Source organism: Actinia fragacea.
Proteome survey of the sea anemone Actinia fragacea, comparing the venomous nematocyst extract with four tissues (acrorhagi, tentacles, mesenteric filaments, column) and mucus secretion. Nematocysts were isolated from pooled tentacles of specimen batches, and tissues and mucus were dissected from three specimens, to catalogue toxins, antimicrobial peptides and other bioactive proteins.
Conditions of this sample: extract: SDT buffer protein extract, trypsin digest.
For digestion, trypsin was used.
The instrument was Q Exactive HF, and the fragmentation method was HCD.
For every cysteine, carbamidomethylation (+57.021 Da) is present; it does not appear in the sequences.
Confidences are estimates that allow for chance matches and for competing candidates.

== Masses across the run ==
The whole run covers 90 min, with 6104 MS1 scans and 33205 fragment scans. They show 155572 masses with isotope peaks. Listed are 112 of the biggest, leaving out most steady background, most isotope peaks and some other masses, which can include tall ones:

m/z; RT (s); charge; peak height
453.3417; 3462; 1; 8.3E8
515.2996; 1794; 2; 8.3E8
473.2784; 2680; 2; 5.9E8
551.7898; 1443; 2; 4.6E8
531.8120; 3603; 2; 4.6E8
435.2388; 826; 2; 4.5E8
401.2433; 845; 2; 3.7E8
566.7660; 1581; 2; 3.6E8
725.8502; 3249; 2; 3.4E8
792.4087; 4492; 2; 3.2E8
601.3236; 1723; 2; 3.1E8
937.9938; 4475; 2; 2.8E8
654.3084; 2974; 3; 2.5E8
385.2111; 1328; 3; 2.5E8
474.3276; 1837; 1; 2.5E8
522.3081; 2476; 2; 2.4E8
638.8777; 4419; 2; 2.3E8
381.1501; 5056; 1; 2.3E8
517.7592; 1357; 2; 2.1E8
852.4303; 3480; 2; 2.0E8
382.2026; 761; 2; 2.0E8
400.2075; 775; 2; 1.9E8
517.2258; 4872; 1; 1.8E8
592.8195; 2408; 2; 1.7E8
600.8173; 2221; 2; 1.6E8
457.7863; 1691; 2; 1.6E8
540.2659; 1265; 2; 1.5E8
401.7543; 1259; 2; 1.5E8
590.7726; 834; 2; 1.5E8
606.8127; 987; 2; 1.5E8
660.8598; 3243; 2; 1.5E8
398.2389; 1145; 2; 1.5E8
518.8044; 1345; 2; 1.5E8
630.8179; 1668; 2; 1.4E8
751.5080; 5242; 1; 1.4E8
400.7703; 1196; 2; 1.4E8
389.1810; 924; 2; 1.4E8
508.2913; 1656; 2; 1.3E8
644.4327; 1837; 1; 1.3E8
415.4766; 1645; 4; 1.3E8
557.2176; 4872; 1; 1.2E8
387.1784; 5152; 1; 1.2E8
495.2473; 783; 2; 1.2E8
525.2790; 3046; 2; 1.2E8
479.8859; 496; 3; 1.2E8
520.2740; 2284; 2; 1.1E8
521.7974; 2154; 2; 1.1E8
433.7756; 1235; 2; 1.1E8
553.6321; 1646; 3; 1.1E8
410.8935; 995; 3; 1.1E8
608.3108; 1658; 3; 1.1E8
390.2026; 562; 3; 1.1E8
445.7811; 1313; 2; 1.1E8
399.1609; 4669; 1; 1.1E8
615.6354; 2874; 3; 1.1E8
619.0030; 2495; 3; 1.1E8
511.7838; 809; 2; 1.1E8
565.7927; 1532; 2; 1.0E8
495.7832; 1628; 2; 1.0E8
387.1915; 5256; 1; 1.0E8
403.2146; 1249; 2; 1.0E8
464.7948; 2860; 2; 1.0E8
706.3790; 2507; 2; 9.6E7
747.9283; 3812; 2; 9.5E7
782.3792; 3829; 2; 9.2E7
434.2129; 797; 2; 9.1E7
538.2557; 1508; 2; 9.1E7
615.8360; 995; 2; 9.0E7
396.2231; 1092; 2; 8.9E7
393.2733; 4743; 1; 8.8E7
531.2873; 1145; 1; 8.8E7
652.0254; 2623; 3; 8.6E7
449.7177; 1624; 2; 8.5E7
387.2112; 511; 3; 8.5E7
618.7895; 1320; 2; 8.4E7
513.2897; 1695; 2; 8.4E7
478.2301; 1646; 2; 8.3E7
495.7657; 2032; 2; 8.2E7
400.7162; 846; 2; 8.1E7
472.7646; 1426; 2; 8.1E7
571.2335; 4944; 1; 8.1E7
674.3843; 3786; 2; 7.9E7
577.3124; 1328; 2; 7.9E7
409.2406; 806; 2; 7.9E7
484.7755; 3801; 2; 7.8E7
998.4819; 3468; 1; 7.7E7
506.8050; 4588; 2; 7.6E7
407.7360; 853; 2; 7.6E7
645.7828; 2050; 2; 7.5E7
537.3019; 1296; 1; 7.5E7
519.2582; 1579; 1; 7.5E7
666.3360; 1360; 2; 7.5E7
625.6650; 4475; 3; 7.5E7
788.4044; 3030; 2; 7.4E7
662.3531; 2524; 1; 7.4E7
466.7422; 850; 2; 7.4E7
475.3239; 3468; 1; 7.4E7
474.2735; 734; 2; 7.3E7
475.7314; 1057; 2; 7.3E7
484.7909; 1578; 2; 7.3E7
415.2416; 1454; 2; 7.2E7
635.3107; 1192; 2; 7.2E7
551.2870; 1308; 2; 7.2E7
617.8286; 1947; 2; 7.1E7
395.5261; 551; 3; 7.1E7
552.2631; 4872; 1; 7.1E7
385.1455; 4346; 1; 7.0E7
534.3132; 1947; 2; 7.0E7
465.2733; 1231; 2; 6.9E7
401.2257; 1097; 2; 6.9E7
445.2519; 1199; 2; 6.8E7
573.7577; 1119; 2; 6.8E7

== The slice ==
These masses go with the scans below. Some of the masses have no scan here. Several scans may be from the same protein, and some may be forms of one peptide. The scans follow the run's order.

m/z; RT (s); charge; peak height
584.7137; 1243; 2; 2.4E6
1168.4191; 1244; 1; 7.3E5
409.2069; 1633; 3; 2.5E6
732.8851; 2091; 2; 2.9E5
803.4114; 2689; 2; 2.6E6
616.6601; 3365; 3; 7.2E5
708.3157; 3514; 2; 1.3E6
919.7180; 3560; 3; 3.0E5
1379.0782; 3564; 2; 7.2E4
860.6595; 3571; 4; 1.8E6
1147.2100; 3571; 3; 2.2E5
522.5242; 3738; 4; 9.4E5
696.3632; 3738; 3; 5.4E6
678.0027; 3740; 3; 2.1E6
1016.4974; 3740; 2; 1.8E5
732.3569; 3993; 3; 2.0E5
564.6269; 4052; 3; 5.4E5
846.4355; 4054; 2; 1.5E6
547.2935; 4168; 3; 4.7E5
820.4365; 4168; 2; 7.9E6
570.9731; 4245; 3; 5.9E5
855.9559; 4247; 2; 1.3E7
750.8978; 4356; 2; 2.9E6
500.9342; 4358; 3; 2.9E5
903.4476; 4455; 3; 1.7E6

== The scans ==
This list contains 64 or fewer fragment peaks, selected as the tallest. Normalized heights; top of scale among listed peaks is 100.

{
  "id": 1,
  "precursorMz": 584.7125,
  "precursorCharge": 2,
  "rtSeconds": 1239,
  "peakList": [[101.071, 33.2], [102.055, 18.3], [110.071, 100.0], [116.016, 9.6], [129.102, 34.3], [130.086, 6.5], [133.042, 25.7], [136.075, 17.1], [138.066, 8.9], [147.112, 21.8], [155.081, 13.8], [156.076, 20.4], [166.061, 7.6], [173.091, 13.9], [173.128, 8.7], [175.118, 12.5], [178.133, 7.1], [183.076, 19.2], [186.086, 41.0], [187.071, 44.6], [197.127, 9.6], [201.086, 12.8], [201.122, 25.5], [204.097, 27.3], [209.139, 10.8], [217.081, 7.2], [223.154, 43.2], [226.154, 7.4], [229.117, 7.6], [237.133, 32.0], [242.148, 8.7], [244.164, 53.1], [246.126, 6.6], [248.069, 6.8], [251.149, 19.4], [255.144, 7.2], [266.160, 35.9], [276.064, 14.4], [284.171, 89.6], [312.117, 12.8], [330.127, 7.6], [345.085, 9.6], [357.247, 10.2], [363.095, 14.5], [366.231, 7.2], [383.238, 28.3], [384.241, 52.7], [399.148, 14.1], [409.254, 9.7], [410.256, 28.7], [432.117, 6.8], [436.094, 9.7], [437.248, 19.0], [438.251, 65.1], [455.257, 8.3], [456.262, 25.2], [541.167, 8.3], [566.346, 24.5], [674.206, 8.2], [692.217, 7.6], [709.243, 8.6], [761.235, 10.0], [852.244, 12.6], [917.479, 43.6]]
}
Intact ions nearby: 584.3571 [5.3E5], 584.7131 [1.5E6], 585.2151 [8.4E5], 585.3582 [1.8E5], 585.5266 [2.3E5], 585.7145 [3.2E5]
Fragment matches:
* 101.07 = immonium Q
* 102.06 = a1
* 133.04 = immonium C(cam)
* 173.09 = a2
* 183.08 = b2-H2O
* 186.09 = y2-H2O
* 187.07 = y2-NH3
* 201.09 = b2
* 204.10 = y2
* 312.12 = b3-H2O
* 330.13 = b3
* 399.15 = b4-H2O
* 674.21 = b6-H2O
* 692.22 = b6
* 852.24 = b7
Suggested sequence: EAESCDCLQG
ID confidence: fairly confident, 90%
Protein: Tubulin beta chain (LOC116303497, A0A6P8IPW0, Actinia tenebrosa)

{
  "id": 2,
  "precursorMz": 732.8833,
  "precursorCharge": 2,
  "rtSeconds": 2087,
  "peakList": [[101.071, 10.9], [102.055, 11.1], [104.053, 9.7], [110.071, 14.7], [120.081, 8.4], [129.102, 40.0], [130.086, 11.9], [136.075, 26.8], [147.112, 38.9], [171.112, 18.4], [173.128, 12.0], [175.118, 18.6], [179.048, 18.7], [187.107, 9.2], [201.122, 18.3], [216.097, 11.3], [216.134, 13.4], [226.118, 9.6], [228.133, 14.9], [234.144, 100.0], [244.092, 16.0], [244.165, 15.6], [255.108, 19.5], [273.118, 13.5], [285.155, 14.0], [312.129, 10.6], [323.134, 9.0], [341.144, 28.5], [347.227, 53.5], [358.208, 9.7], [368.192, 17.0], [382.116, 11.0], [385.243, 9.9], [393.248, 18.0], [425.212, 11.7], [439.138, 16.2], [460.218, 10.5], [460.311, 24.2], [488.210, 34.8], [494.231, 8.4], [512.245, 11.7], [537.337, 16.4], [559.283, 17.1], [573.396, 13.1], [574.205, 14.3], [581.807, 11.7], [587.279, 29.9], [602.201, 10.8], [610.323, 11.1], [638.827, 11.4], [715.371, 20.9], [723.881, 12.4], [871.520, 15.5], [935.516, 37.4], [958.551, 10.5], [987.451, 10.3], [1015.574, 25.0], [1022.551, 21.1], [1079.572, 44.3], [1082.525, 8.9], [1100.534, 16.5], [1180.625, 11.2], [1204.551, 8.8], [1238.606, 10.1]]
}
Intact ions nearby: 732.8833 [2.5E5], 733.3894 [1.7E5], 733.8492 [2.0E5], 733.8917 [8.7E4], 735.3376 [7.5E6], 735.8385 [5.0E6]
Fragment matches:
* 104.05 = immonium M
* 129.10 = y1-H2O
* 130.09 = y1-NH3
* 147.11 = y1
* 171.11 = b2
* 173.13 = internal-IS-CO
* 201.12 = internal-IS
* 216.10 = internal-GGT
* 216.13 = y2-H2O
* 228.13 = b3
* 234.14 = y2
* 273.12 = internal-GGGT
* 285.16 = b4
* 347.23 = y3
* 368.19 = b5-H2O
* 385.24 = internal-GTLL
* 425.21 = b6-H2O
* 460.31 = y4
* 512.25 = b7-H2O
* 559.28 = a8
* 573.40 = y5
* 581.81 = y12-H2O(2+)
* 587.28 = b8
* 610.32 = y13-H2O(2+)
* 638.83 = y14-H2O(2+)
* 723.88 = p-H2O(2+)
* 871.52 = y9-CH4SO
* 935.52 = y9
* 958.55 = y10-CH4SO
* 987.45 = b12-H2O
* 1015.57 = y11-CH4SO
* 1022.55 = y10
* 1079.57 = y11
* 1100.53 = b13-H2O
* 1180.63 = y12
Suggested sequence: LGGGTGSGM[Oxidation]GTLLISK
ID confidence: fairly confident, 90%
Protein: Tubulin beta chain (LOC116303497, A0A6P8IPW0, Actinia tenebrosa)

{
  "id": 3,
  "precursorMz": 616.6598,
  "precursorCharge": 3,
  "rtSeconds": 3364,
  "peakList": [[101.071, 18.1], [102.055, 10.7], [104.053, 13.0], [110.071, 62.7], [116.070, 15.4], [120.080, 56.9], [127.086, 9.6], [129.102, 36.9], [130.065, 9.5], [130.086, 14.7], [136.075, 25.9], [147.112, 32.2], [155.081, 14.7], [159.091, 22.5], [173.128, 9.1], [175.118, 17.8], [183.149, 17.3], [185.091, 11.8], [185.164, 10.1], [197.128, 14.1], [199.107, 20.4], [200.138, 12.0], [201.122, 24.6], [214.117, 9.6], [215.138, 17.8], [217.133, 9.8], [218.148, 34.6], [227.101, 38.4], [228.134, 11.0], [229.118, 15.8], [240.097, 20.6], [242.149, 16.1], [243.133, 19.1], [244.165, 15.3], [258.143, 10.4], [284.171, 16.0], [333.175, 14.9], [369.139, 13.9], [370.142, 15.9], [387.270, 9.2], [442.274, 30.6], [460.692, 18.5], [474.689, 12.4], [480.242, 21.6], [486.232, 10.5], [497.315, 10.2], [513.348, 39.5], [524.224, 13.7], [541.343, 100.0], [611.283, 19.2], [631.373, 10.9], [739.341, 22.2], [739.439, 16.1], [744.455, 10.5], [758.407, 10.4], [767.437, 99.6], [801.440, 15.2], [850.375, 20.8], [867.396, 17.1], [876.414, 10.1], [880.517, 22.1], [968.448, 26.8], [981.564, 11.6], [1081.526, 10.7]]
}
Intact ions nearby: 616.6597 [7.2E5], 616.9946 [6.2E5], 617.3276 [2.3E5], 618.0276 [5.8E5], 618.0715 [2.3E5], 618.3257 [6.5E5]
Fragment matches:
* 101.07 = immonium Q
* 102.06 = immonium E
* 104.05 = immonium M
* 120.08 = immonium F
* 129.10 = y1-H2O
* 130.09 = y1-NH3
* 147.11 = y1
* 197.13 = internal-VP
* 199.11 = internal-PE-CO
* 200.14 = y2-H2O
* 201.12 = y2-NH3
* 215.14 = internal-LT
* 218.15 = y2
* 227.10 = internal-PE
* 243.13 = internal-EL
* 333.18 = y3
* 442.27 = b4
* 480.24 = y4
* 513.35 = a5
* 541.34 = b5
* 611.28 = y5
* 739.34 = y6
* 739.44 = a7
* 758.41 = b13(2+)
* 767.44 = b7
* 850.38 = y7-NH3
* 867.40 = y7
* 880.52 = b8
* 968.45 = y8
* 981.56 = b9
* 1081.53 = y9
Suggested sequence: RALTVPELTQQMFDAK
ID confidence: confident, 99%
Protein: Tubulin beta chain (LOC116303497, A0A6P8IPW0, Actinia tenebrosa)

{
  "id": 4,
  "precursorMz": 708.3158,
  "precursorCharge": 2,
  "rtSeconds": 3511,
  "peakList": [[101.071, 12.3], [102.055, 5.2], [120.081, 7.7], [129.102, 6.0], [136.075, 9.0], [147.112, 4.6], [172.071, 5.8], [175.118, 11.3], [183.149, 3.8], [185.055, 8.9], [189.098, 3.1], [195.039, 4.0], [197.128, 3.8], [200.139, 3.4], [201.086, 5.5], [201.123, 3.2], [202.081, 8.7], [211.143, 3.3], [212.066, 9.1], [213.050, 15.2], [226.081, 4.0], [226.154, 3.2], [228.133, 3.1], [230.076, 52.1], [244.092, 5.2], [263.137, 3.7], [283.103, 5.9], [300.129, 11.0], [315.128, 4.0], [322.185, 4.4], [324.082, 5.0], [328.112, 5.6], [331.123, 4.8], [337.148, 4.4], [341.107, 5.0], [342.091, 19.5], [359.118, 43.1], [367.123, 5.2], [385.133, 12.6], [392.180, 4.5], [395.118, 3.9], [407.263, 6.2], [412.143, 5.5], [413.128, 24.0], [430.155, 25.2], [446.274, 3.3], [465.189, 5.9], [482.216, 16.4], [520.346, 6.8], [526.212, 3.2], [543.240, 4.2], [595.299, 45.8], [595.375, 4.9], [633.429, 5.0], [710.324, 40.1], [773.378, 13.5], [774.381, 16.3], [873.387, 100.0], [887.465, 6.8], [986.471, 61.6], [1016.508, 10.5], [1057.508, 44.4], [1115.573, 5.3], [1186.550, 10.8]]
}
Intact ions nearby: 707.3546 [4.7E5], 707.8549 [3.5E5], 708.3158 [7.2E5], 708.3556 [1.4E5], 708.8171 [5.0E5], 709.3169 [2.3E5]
Fragment matches:
* 102.06 = immonium E
* 120.08 = immonium F
* 136.08 = immonium Y
* 175.12 = y1
* 201.09 = internal-EA
* 202.08 = a2
* 212.07 = b2-H2O
* 213.05 = b2-NH3
* 226.08 = internal-NE-H2O
* 230.08 = b2
* 244.09 = internal-NE
* 315.13 = internal-NEA
* 322.19 = y2
* 331.12 = a3
* 341.11 = b3-H2O
* 342.09 = b3-NH3
* 359.12 = b3
* 392.18 = internal-LYD
* 412.14 = b4-H2O
* 413.13 = b4-NH3
* 430.16 = b4
* 465.19 = y3-NH3
* 482.22 = y3
* 526.21 = b5-NH3
* 543.24 = b5
* 595.30 = y4
* 710.32 = y5
* 873.39 = y6
* 986.47 = y7
* 1057.51 = y8
* 1186.55 = y9
Suggested sequence: DNEALYDICFR
ID confidence: confident, 99%
Protein: Tubulin beta chain (LOC116303497, A0A6P8IPW0, Actinia tenebrosa)

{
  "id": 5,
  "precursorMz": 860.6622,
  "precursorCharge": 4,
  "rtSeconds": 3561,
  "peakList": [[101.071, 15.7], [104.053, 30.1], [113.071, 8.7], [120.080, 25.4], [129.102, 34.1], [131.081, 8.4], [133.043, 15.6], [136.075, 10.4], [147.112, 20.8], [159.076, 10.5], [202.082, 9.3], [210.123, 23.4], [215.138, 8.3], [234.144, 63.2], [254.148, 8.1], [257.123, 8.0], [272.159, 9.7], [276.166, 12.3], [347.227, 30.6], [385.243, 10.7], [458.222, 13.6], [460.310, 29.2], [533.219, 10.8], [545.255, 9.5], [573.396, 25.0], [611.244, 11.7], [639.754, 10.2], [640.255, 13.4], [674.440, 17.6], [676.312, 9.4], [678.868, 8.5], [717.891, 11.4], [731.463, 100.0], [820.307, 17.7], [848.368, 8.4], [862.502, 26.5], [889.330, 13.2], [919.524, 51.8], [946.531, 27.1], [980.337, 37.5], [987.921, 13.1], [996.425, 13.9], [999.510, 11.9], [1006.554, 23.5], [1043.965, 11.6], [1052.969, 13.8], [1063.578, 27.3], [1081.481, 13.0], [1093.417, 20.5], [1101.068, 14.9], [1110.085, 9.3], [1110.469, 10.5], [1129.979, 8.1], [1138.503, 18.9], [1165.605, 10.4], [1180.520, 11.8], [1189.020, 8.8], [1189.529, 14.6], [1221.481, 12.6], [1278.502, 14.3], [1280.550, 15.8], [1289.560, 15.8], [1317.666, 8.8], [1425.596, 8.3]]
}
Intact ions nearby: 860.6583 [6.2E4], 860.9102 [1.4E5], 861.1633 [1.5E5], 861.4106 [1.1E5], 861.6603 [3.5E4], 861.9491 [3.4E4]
Relative to scan 2, this peptide measures about 1974.87 Da heavier. Shared peaks include scan 2's y1, y2, y3, y4 and y5.
Fragment matches:
* 101.07 = immonium Q
* 104.05 = immonium M
* 120.08 = immonium F
* 129.10 = y1-H2O
* 131.08 = internal-GT-CO
* 133.04 = immonium C(cam)
* 147.11 = y1
* 159.08 = internal-GT
* 202.08 = internal-GSG
* 215.14 = internal-LT
* 234.14 = y2
* 254.15 = internal-GTL-H2O
* 272.16 = internal-GTL
* 347.23 = y3
* 385.24 = internal-GTLL
* 458.22 = b4
* 460.31 = y4
* 545.26 = b5
* 573.40 = y5
* 611.24 = b10(2+)
* 639.75 = b11(2+)
* 640.26 = b11(2+) iso1
* 674.44 = y6
* 731.46 = y7
* 820.31 = b7
* 862.50 = y8
* 919.52 = y9
* 980.34 = b8
* 987.92 = b17-NH3(2+)
* 996.43 = b17(2+)
* 999.51 = y21-NH3(2+)
* 1006.55 = y10
* 1043.97 = b18-H2O(2+)
* 1052.97 = b18(2+)
* 1063.58 = y11
* 1081.48 = b19(2+)
* 1093.42 = b9
* 1101.07 = y23-H2O(2+)
* 1129.98 = b21-NH3(2+)
* 1138.50 = b21(2+)
* 1180.52 = b22-NH3(2+)
* 1189.02 = b22(2+)
* 1189.53 = b22(2+) iso1
* 1221.48 = b10
* 1278.50 = b11
* 1280.55 = b25-H2O(2+)
* 1289.56 = b25(2+)
* 1317.67 = y15-H2O
Suggested sequence: KEAESCDCLQGFQLTHSLGGGTGSGMGTLLISK
ID confidence: confident, 99%
Protein: Tubulin beta chain (LOC116303497, A0A6P8IPW0, Actinia tenebrosa)

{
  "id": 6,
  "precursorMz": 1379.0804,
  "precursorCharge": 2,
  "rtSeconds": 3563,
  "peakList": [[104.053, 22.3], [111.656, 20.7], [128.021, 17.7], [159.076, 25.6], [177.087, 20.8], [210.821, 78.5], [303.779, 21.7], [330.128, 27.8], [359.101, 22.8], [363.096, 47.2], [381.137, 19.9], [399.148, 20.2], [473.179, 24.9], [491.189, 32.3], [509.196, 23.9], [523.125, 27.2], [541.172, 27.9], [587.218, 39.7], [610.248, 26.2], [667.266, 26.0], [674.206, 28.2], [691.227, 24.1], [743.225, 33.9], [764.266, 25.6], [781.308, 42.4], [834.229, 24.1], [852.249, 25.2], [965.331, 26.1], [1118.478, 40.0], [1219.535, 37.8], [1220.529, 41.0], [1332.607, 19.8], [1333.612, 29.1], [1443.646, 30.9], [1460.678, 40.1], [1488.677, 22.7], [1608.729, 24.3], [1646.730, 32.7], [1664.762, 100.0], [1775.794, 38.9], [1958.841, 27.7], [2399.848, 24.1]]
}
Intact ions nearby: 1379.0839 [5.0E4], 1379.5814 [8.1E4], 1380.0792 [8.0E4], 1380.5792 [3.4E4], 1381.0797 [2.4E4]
Fragment matches:
* 104.05 = immonium M
* 159.08 = y2-H2O
* 177.09 = y2
* 330.13 = b3
* 363.10 = internal-SCD
* 399.15 = b4-H2O
* 491.19 = y6-H2O
* 509.20 = y6
* 523.13 = internal-SCDC
* 610.25 = y7
* 667.27 = y8
* 674.21 = b6-H2O
* 781.31 = y10
* 834.23 = b7-H2O
* 852.25 = b7
* 965.33 = b8
* 1118.48 = y13
* 1219.54 = y14
* 1220.53 = y14 iso1
* 1332.61 = y15
* 1333.61 = y15 iso1
* 1443.65 = y16-NH3
* 1460.68 = y16
* 1646.73 = y18-H2O
* 1664.76 = y18
* 1775.79 = y19-NH3
* 1958.84 = b17-H2O
Suggested sequence: EAESCDCLQGFQLTHSLGGGTGSGMGT
ID confidence: confident, 99%
Protein: Tubulin beta chain (LOC116303497, A0A6P8IPW0, Actinia tenebrosa)

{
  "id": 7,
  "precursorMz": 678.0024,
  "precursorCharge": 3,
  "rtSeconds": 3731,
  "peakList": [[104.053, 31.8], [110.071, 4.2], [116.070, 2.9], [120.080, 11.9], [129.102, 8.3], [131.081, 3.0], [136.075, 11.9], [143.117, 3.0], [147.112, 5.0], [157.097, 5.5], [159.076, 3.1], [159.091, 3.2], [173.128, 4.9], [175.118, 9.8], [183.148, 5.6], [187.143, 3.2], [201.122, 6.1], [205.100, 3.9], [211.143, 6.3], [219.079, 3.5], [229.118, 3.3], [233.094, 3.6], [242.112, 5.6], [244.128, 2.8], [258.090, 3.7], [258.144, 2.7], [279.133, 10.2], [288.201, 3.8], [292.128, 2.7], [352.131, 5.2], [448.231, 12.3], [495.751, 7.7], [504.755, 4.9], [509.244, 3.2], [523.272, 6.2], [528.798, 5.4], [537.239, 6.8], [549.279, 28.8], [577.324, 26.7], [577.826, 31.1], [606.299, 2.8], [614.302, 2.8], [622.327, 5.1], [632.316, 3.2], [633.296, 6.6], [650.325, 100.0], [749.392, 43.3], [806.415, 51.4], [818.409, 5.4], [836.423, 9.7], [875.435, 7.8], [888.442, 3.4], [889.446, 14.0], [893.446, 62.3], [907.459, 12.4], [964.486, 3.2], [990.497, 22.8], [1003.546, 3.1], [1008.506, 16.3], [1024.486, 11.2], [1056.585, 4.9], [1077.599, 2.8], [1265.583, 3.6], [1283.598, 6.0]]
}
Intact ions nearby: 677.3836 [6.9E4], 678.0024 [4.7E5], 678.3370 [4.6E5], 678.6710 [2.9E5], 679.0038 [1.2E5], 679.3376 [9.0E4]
Fragment matches:
* 104.05 = immonium M
* 110.07 = immonium H
* 129.10 = internal-GV-CO
* 131.08 = internal-SA-CO
* 157.10 = internal-GV
* 159.08 = internal-SA
* 173.13 = internal-VT-CO
* 175.12 = y1
* 201.12 = internal-VT
* 205.10 = internal-TM-CO
* 219.08 = internal-MS
* 229.12 = internal-DL
* 233.09 = internal-TM
* 244.13 = internal-SGV
* 258.14 = a3
* 288.20 = y2
* 448.23 = y3
* 495.75 = b10-H2O(2+)
* 504.76 = b10(2+)
* 509.24 = a5
* 537.24 = b5
* 549.28 = y4
* 622.33 = a6
* 632.32 = b6-H2O
* 633.30 = b6-NH3
* 650.33 = b6
* 749.39 = b7
* 806.42 = y7
* 818.41 = b8-H2O
* 836.42 = b8
* 875.44 = y8-H2O
* 889.45 = b9-H2O
* 893.45 = y8
* 907.46 = b9
* 990.50 = b10-H2O
* 1008.51 = b10
* 1024.49 = y9
* 1265.58 = b13-H2O
* 1283.60 = b13
Suggested sequence: GDLNHLVSATMSGVTTCLR
ID confidence: confident, 99%
Protein: Tubulin beta chain (LOC116303497, A0A6P8IPW0, Actinia tenebrosa)

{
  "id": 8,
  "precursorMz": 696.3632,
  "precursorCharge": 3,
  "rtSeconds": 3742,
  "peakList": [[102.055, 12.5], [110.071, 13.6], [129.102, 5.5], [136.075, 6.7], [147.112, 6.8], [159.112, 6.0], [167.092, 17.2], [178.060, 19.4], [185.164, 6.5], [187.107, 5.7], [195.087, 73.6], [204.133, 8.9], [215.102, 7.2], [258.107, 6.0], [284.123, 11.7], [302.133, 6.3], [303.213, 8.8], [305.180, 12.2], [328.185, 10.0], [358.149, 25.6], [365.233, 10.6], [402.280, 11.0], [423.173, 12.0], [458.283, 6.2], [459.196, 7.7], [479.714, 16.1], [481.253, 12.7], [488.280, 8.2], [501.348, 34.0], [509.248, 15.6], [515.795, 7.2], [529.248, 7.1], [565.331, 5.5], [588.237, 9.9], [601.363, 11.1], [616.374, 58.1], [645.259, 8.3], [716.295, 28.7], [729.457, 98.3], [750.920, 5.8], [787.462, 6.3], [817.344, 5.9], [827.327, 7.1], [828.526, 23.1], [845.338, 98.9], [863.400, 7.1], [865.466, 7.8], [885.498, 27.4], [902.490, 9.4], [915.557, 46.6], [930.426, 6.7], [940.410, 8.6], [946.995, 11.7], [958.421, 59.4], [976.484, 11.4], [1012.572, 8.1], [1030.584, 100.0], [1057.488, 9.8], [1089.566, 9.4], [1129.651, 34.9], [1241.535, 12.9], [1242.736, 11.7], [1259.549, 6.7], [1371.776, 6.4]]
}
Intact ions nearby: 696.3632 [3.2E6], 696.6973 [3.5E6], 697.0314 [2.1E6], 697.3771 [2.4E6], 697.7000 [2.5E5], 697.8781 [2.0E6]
Fragment matches:
* 102.06 = immonium E
* 110.07 = immonium H
* 129.10 = y1-H2O
* 136.08 = immonium Y
* 147.11 = y1
* 159.11 = internal-SV-CO
* 167.09 = a2
* 187.11 = internal-SV
* 195.09 = b2
* 215.10 = internal-VD
* 258.11 = internal-EGA
* 284.12 = internal-VDS-H2O
* 302.13 = internal-VDS
* 303.21 = y2
* 328.19 = internal-LVD
* 358.15 = b3
* 365.23 = y6(2+)
* 402.28 = y3
* 423.17 = b8(2+)
* 458.28 = y8(2+)
* 459.20 = b4
* 479.71 = b9(2+)
* 501.35 = y4
* 515.80 = y9(2+)
* 529.25 = b10(2+)
* 565.33 = y10(2+)
* 588.24 = b5
* 616.37 = y5
* 645.26 = b6
* 716.30 = b7
* 729.46 = y6
* 817.34 = a8
* 827.33 = b8-H2O
* 828.53 = y7
* 845.34 = b8
* 865.47 = y16(2+)
* 915.56 = y8
* 930.43 = a9
* 940.41 = b9-H2O
* 947.00 = y17(2+)
* 958.42 = b9
* 1012.57 = y9-H2O
* 1030.58 = y9
* 1057.49 = b10
* 1129.65 = y10
* 1241.54 = b12-H2O
* 1242.74 = y11
* 1259.55 = b12
* 1371.78 = y12
Suggested sequence: GHYTEGAELVDSVLDVVRK
ID confidence: confident, 99%
Protein: Tubulin beta chain (LOC116303497, A0A6P8IPW0, Actinia tenebrosa)

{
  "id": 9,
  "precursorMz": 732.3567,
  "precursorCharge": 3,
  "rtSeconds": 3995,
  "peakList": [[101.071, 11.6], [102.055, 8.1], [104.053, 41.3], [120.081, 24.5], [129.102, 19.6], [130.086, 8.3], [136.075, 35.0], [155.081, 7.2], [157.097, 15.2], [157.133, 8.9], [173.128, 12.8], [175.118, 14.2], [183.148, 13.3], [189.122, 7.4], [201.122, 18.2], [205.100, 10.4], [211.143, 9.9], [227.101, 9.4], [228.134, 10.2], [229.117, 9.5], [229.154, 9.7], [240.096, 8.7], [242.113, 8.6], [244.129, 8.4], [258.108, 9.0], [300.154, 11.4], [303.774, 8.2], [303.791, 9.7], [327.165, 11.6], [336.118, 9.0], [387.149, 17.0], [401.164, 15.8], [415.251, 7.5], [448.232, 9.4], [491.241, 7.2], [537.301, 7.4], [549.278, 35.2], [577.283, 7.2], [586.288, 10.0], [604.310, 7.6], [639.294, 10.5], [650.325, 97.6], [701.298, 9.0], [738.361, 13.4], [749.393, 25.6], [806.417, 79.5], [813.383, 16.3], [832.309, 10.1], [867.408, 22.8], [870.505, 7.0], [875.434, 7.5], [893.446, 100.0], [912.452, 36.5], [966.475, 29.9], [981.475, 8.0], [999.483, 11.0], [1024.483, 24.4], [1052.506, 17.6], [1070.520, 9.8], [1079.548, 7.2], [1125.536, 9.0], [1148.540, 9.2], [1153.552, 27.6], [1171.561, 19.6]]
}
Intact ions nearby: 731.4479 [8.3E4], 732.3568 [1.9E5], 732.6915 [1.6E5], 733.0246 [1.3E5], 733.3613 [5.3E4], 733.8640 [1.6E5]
Relative to scan 7, the neutral mass is about 163.06 Da heavier. The peaks in common include scan 7's y1, y3, y4, y7, y8 and y9. Moved by the same mass: that scan's b6 to 813.38 (b7 here), b7 to 912.45 (b8 here), b8 to 999.48 (b9 here), b9 to 1070.52 (b10 here), b10 to 1171.56 (b11 here).
Fragment matches:
* 104.05 = immonium M
* 129.10 = internal-GV-CO
* 136.08 = immonium Y
* 157.10 = internal-GV
* 173.13 = internal-VT-CO
* 175.12 = y1
* 201.12 = internal-VT
* 228.13 = internal-LN
* 229.12 = internal-DL
* 244.13 = internal-SGV
* 336.12 = b3
* 448.23 = y3
* 491.24 = b9-H2O(2+)
* 549.28 = y4
* 577.28 = b11-H2O(2+)
* 586.29 = b11(2+)
* 650.33 = y5
* 749.39 = y6
* 806.42 = y7
* 813.38 = b7
* 875.43 = y8-H2O
* 893.45 = y8
* 912.45 = b8
* 981.48 = b9-H2O
* 999.48 = b9
* 1024.48 = y9
* 1052.51 = b10-H2O
* 1070.52 = b10
* 1125.54 = y10
* 1153.55 = b11-H2O
* 1171.56 = b11
Suggested sequence: YGDLNHLVSATMSGVTTCLR
ID confidence: confident, 99%
Protein: Tubulin beta chain (LOC116303497, A0A6P8IPW0, Actinia tenebrosa)

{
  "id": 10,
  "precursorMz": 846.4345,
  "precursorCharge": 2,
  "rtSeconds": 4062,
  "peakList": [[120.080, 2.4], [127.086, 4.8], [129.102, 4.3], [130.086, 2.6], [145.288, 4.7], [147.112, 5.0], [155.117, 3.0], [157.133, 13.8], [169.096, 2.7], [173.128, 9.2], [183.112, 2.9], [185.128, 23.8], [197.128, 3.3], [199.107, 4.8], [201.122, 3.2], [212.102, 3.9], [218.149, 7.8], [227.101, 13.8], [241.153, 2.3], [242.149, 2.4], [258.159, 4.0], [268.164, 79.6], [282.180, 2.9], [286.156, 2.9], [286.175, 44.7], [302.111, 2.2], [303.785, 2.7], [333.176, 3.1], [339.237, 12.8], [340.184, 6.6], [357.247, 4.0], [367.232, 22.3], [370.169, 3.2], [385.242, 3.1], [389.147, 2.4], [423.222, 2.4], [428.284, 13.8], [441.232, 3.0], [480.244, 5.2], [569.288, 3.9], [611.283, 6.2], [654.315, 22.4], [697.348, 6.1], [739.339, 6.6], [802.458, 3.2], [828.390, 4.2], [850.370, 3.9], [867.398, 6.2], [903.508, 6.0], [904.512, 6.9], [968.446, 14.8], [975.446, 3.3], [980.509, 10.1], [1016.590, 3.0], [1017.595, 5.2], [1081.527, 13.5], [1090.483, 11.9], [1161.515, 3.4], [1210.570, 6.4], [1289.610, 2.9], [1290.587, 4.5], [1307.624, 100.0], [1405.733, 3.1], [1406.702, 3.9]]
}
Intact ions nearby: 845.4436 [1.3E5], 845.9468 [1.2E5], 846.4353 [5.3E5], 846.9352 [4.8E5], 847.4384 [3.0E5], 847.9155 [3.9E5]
Compared with scan 3, the neutral mass is about 156.10 Da lighter. Shared peaks include that scan's y2, y3, y4, y5, y6, y7, y8 and y9. Shifted by that mass: that scan's b4 to 286.18 (b3 here), b5 to 385.24 (b4 here).
Fragment matches:
* 120.08 = immonium F
* 129.10 = y1-H2O
* 130.09 = y1-NH3
* 147.11 = y1
* 157.13 = a2
* 185.13 = b2
* 197.13 = internal-VP
* 199.11 = internal-PE-CO
* 201.12 = y2-NH3
* 218.15 = y2
* 227.10 = internal-PE
* 268.16 = b3-H2O
* 286.18 = b3
* 333.18 = y3
* 340.18 = internal-PEL
* 357.25 = a4
* 367.23 = b4-H2O
* 385.24 = b4
* 441.23 = internal-PELT
* 480.24 = y4
* 569.29 = internal-PELTQ
* 611.28 = y5
* 654.32 = y11(2+)
* 697.35 = internal-PELTQQ
* 739.34 = y6
* 850.37 = y7-NH3
* 867.40 = y7
* 968.45 = y8
* 1081.53 = y9
* 1210.57 = y10
* 1289.61 = y11-H2O
* 1290.59 = y11-NH3
* 1307.62 = y11
* 1406.70 = y12
Suggested sequence: ALTVPELTQQMFDAK
ID confidence: confident, 99%
Protein: Tubulin beta chain (LOC116303497, A0A6P8IPW0, Actinia tenebrosa)

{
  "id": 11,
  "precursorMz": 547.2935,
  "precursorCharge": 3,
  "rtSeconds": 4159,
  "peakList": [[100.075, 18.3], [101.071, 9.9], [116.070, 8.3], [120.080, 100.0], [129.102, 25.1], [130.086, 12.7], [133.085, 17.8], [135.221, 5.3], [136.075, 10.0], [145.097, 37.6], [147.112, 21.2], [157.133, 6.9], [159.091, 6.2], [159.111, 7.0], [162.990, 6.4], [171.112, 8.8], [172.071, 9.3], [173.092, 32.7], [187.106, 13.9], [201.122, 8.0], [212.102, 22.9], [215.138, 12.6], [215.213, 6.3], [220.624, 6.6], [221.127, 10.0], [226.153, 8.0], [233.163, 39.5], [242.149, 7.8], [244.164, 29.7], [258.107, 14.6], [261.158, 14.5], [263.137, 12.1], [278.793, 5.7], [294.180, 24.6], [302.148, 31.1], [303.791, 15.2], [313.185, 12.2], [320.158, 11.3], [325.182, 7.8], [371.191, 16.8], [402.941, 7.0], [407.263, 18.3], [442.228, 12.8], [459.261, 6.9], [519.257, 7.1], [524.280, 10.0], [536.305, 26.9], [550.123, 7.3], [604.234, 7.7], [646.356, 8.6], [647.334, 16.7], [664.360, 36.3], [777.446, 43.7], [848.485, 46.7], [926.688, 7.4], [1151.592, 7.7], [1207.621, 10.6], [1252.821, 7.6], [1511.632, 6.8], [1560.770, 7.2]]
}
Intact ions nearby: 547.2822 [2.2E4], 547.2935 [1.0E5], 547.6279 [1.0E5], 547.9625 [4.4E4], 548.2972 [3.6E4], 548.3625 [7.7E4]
Fragment matches:
* 101.07 = immonium Q
* 120.08 = immonium F
* 129.10 = y1-H2O
* 130.09 = y1-NH3
* 145.10 = a2
* 147.11 = y1
* 171.11 = internal-IG
* 172.07 = internal-GN
* 173.09 = b2
* 233.16 = internal-FI-CO
* 242.15 = internal-IQ
* 258.11 = internal-QE
* 261.16 = internal-FI
* 294.18 = y2
* 302.15 = b3-H2O
* 313.19 = internal-AIQ
* 320.16 = b3
* 371.19 = internal-IQE
* 407.26 = y3
* 442.23 = internal-AIQE
* 536.31 = y4
* 646.36 = y5-H2O
* 647.33 = y5-NH3
* 664.36 = y5
* 777.45 = y6
* 848.49 = y7
* 1207.62 = y11
Suggested sequence: ATFIGNSTAIQELFK
ID confidence: confident, 99%
Protein: Tubulin beta chain (LOC116303497, A0A6P8IPW0, Actinia tenebrosa)

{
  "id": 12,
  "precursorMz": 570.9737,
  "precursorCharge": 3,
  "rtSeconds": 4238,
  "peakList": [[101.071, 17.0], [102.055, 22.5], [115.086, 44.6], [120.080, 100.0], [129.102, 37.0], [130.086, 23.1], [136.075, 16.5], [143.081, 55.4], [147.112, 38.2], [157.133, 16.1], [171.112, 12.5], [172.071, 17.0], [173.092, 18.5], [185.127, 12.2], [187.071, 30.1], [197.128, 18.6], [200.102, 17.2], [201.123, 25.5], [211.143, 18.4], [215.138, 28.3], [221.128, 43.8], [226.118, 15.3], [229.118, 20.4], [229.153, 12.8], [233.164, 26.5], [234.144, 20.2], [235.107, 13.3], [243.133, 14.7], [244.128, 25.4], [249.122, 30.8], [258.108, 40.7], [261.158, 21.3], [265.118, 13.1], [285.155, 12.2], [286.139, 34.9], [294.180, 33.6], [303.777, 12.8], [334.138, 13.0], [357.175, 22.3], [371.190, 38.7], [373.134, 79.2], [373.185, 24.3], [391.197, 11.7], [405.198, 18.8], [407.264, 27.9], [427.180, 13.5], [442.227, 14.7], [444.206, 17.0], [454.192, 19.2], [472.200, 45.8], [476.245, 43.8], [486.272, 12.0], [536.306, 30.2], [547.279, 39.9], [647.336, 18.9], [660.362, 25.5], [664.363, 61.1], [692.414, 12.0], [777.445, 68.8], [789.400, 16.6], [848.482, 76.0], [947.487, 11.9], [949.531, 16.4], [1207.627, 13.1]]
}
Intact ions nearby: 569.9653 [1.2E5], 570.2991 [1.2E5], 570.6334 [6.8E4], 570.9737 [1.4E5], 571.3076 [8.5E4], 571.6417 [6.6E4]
Relative to scan 11, this peptide measures about 71.04 Da heavier. The peaks in common include scan 11's y1, y2, y3, y4, y5, y6, y7 and y11. Shifted by that mass: that scan's b2 to 244.13 (b3 here), b3 to 391.20 (b4 here).
Fragment matches:
* 101.07 = immonium Q
* 102.06 = immonium E
* 115.09 = a2
* 120.08 = immonium F
* 129.10 = y1-H2O
* 130.09 = y1-NH3
* 143.08 = b2
* 147.11 = y1
* 226.12 = b3-H2O
* 244.13 = b3
* 285.16 = internal-IGN
* 294.18 = y2
* 371.19 = internal-IQE
* 373.19 = b4-H2O
* 391.20 = b4
* 407.26 = y3
* 442.23 = internal-AIQE
* 486.27 = b5-H2O
* 536.31 = y4
* 647.34 = y5-NH3
* 664.36 = y5
* 777.45 = y6
* 848.48 = y7
* 949.53 = y8
* 1207.63 = y11
Suggested sequence: AATFIGNSTAIQELFK
ID confidence: confident, 99%
Protein: Tubulin beta chain (LOC116303497, A0A6P8IPW0, Actinia tenebrosa)

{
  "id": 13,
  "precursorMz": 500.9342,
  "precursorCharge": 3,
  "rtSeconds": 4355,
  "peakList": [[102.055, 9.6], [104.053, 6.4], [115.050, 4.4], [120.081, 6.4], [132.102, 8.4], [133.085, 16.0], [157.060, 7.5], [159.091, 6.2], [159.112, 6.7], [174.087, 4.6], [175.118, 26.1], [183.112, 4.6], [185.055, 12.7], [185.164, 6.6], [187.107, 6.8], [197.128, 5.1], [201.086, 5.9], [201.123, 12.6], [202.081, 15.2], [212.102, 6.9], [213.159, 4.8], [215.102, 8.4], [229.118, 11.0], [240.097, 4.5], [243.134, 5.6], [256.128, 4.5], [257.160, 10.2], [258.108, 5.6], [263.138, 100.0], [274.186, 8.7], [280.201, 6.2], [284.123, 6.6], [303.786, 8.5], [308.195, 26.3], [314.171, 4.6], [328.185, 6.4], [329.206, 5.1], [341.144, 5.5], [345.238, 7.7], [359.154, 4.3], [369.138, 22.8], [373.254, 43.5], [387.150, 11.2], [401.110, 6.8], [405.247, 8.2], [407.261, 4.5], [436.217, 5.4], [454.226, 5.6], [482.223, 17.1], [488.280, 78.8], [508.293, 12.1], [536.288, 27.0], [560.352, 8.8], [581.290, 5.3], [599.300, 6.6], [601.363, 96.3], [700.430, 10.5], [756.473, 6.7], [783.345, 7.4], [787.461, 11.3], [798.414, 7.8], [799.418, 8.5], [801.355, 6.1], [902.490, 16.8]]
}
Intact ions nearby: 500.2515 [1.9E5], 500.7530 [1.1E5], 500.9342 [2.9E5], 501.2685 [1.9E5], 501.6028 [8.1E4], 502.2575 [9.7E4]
Fragment matches:
* 102.06 = a1
* 159.11 = internal-SV-CO
* 175.12 = y1
* 185.16 = internal-LV-CO
* 187.11 = internal-SV
* 201.09 = internal-AE
* 201.12 = internal-LD-CO
* 213.16 = internal-LV
* 215.10 = internal-VD
* 229.12 = internal-LD
* 240.10 = b3-H2O
* 243.13 = internal-EL
* 257.16 = y2-NH3
* 258.11 = b3
* 274.19 = y2
* 314.17 = internal-AEL
* 328.19 = internal-LVD
* 359.15 = a4
* 369.14 = b4-H2O
* 373.25 = y3
* 387.15 = b4
* 482.22 = b5-H2O
* 488.28 = y4
* 581.29 = b6-H2O
* 599.30 = b6
* 601.36 = y5
* 700.43 = y6
* 783.35 = b8-H2O
* 787.46 = y7
* 801.36 = b8
* 902.49 = y8
Suggested sequence: EGAELVDSVLDVVR
ID confidence: confident, 99%
Protein: Tubulin beta chain (LOC116303497, A0A6P8IPW0, Actinia tenebrosa)

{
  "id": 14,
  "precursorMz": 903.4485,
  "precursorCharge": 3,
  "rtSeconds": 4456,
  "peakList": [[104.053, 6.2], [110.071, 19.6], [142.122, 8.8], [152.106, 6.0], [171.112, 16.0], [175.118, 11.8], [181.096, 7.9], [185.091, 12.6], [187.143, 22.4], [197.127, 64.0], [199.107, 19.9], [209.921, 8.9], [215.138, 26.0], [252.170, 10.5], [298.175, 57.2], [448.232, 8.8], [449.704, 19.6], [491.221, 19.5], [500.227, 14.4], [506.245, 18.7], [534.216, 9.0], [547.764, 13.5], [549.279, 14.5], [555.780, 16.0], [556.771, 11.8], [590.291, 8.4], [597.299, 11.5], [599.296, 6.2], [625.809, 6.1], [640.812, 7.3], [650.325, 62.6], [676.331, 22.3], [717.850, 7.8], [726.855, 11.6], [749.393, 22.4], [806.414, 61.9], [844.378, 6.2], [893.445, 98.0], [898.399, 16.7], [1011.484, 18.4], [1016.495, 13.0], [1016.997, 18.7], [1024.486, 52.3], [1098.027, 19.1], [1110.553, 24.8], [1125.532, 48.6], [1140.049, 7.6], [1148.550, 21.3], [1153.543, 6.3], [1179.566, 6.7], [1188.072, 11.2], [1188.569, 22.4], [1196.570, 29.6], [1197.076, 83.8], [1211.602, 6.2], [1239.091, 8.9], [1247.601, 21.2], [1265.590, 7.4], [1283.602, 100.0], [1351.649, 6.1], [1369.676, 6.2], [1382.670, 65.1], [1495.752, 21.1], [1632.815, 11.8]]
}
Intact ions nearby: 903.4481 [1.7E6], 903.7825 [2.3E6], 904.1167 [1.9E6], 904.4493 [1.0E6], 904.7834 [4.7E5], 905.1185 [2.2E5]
Against scan 9, this peptide measures about 513.28 Da heavier. Shared peaks include that scan's y3, y4, y5, y6, y7, y8, y9 and y10.
Fragment matches:
* 104.05 = immonium M
* 110.07 = immonium H
* 171.11 = internal-TP-CO
* 175.12 = y1
* 181.10 = internal-TP-H2O
* 187.14 = a2
* 197.13 = b2-H2O
* 199.11 = internal-TP
* 215.14 = b2
* 298.18 = b3-H2O
* 448.23 = y3
* 534.22 = internal-PTYGD
* 549.28 = y4
* 650.33 = y5
* 749.39 = y6
* 806.41 = y7
* 893.45 = y8
* 1016.50 = y19(2+)
* 1017.00 = y19(2+) iso1
* 1024.49 = y9
* 1098.03 = y20(2+)
* 1125.53 = y10
* 1148.55 = y21(2+)
* 1188.07 = y22-H2O(2+)
* 1188.57 = y22-NH3(2+)
* 1196.57 = y11
* 1197.08 = y22(2+)
* 1239.09 = y23-NH3(2+)
* 1247.60 = y23(2+)
* 1265.59 = y12-H2O
* 1283.60 = y12
* 1382.67 = y13
* 1495.75 = y14
* 1632.82 = y15
Suggested sequence: LTTPTYGDLNHLVSATMSGVTTCLR
ID confidence: confident, 99%
Protein: Tubulin beta chain (LOC116303497, A0A6P8IPW0, Actinia tenebrosa)

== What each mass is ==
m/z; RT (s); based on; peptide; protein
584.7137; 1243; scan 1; EAESCDCLQG; Tubulin beta chain (A0A6P8IPW0)
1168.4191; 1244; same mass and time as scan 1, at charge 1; EAESCDCLQG; Tubulin beta chain (A0A6P8IPW0)
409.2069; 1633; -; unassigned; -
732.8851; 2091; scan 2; LGGGTGSGM[Oxidation]GTLLISK; Tubulin beta chain (A0A6P8IPW0)
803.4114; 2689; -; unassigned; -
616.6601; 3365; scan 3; RALTVPELTQQMFDAK; Tubulin beta chain (A0A6P8IPW0)
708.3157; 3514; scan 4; DNEALYDICFR; Tubulin beta chain (A0A6P8IPW0)
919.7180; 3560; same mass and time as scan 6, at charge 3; EAESCDCLQGFQLTHSLGGGTGSGMGT; Tubulin beta chain (A0A6P8IPW0)
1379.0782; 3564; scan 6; EAESCDCLQGFQLTHSLGGGTGSGMGT; Tubulin beta chain (A0A6P8IPW0)
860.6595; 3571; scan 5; KEAESCDCLQGFQLTHSLGGGTGSGMGTLLISK; Tubulin beta chain (A0A6P8IPW0)
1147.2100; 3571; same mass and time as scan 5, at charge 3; KEAESCDCLQGFQLTHSLGGGTGSGMGTLLISK; Tubulin beta chain (A0A6P8IPW0)
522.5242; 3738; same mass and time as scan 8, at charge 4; GHYTEGAELVDSVLDVVRK; Tubulin beta chain (A0A6P8IPW0)
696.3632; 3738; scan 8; GHYTEGAELVDSVLDVVRK; Tubulin beta chain (A0A6P8IPW0)
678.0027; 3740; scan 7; GDLNHLVSATMSGVTTCLR; Tubulin beta chain (A0A6P8IPW0)
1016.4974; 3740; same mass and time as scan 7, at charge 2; GDLNHLVSATMSGVTTCLR; Tubulin beta chain (A0A6P8IPW0)
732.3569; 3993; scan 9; YGDLNHLVSATMSGVTTCLR; Tubulin beta chain (A0A6P8IPW0)
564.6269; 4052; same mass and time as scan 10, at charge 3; ALTVPELTQQMFDAK; Tubulin beta chain (A0A6P8IPW0)
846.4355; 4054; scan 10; ALTVPELTQQMFDAK; Tubulin beta chain (A0A6P8IPW0)
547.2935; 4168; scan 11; ATFIGNSTAIQELFK; Tubulin beta chain (A0A6P8IPW0)
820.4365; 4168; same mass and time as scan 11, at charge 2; ATFIGNSTAIQELFK; Tubulin beta chain (A0A6P8IPW0)
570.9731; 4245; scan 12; AATFIGNSTAIQELFK; Tubulin beta chain (A0A6P8IPW0)
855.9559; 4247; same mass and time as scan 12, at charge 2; AATFIGNSTAIQELFK; Tubulin beta chain (A0A6P8IPW0)
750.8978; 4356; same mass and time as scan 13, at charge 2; EGAELVDSVLDVVR; Tubulin beta chain (A0A6P8IPW0)
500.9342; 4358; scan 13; EGAELVDSVLDVVR; Tubulin beta chain (A0A6P8IPW0)
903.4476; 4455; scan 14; LTTPTYGDLNHLVSATMSGVTTCLR; Tubulin beta chain (A0A6P8IPW0)

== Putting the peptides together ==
- Scans 1, 2, 3, 4, 5, 6, 7, 8, 9, 10, 11, 12, 13 and 14: 14 peptides of Tubulin beta chain (LOC116303497, A0A6P8IPW0, Actinia tenebrosa). These scans cover residues 104-154, 203-213, 217-241, 282-297 and 364-379 of its 447 residues.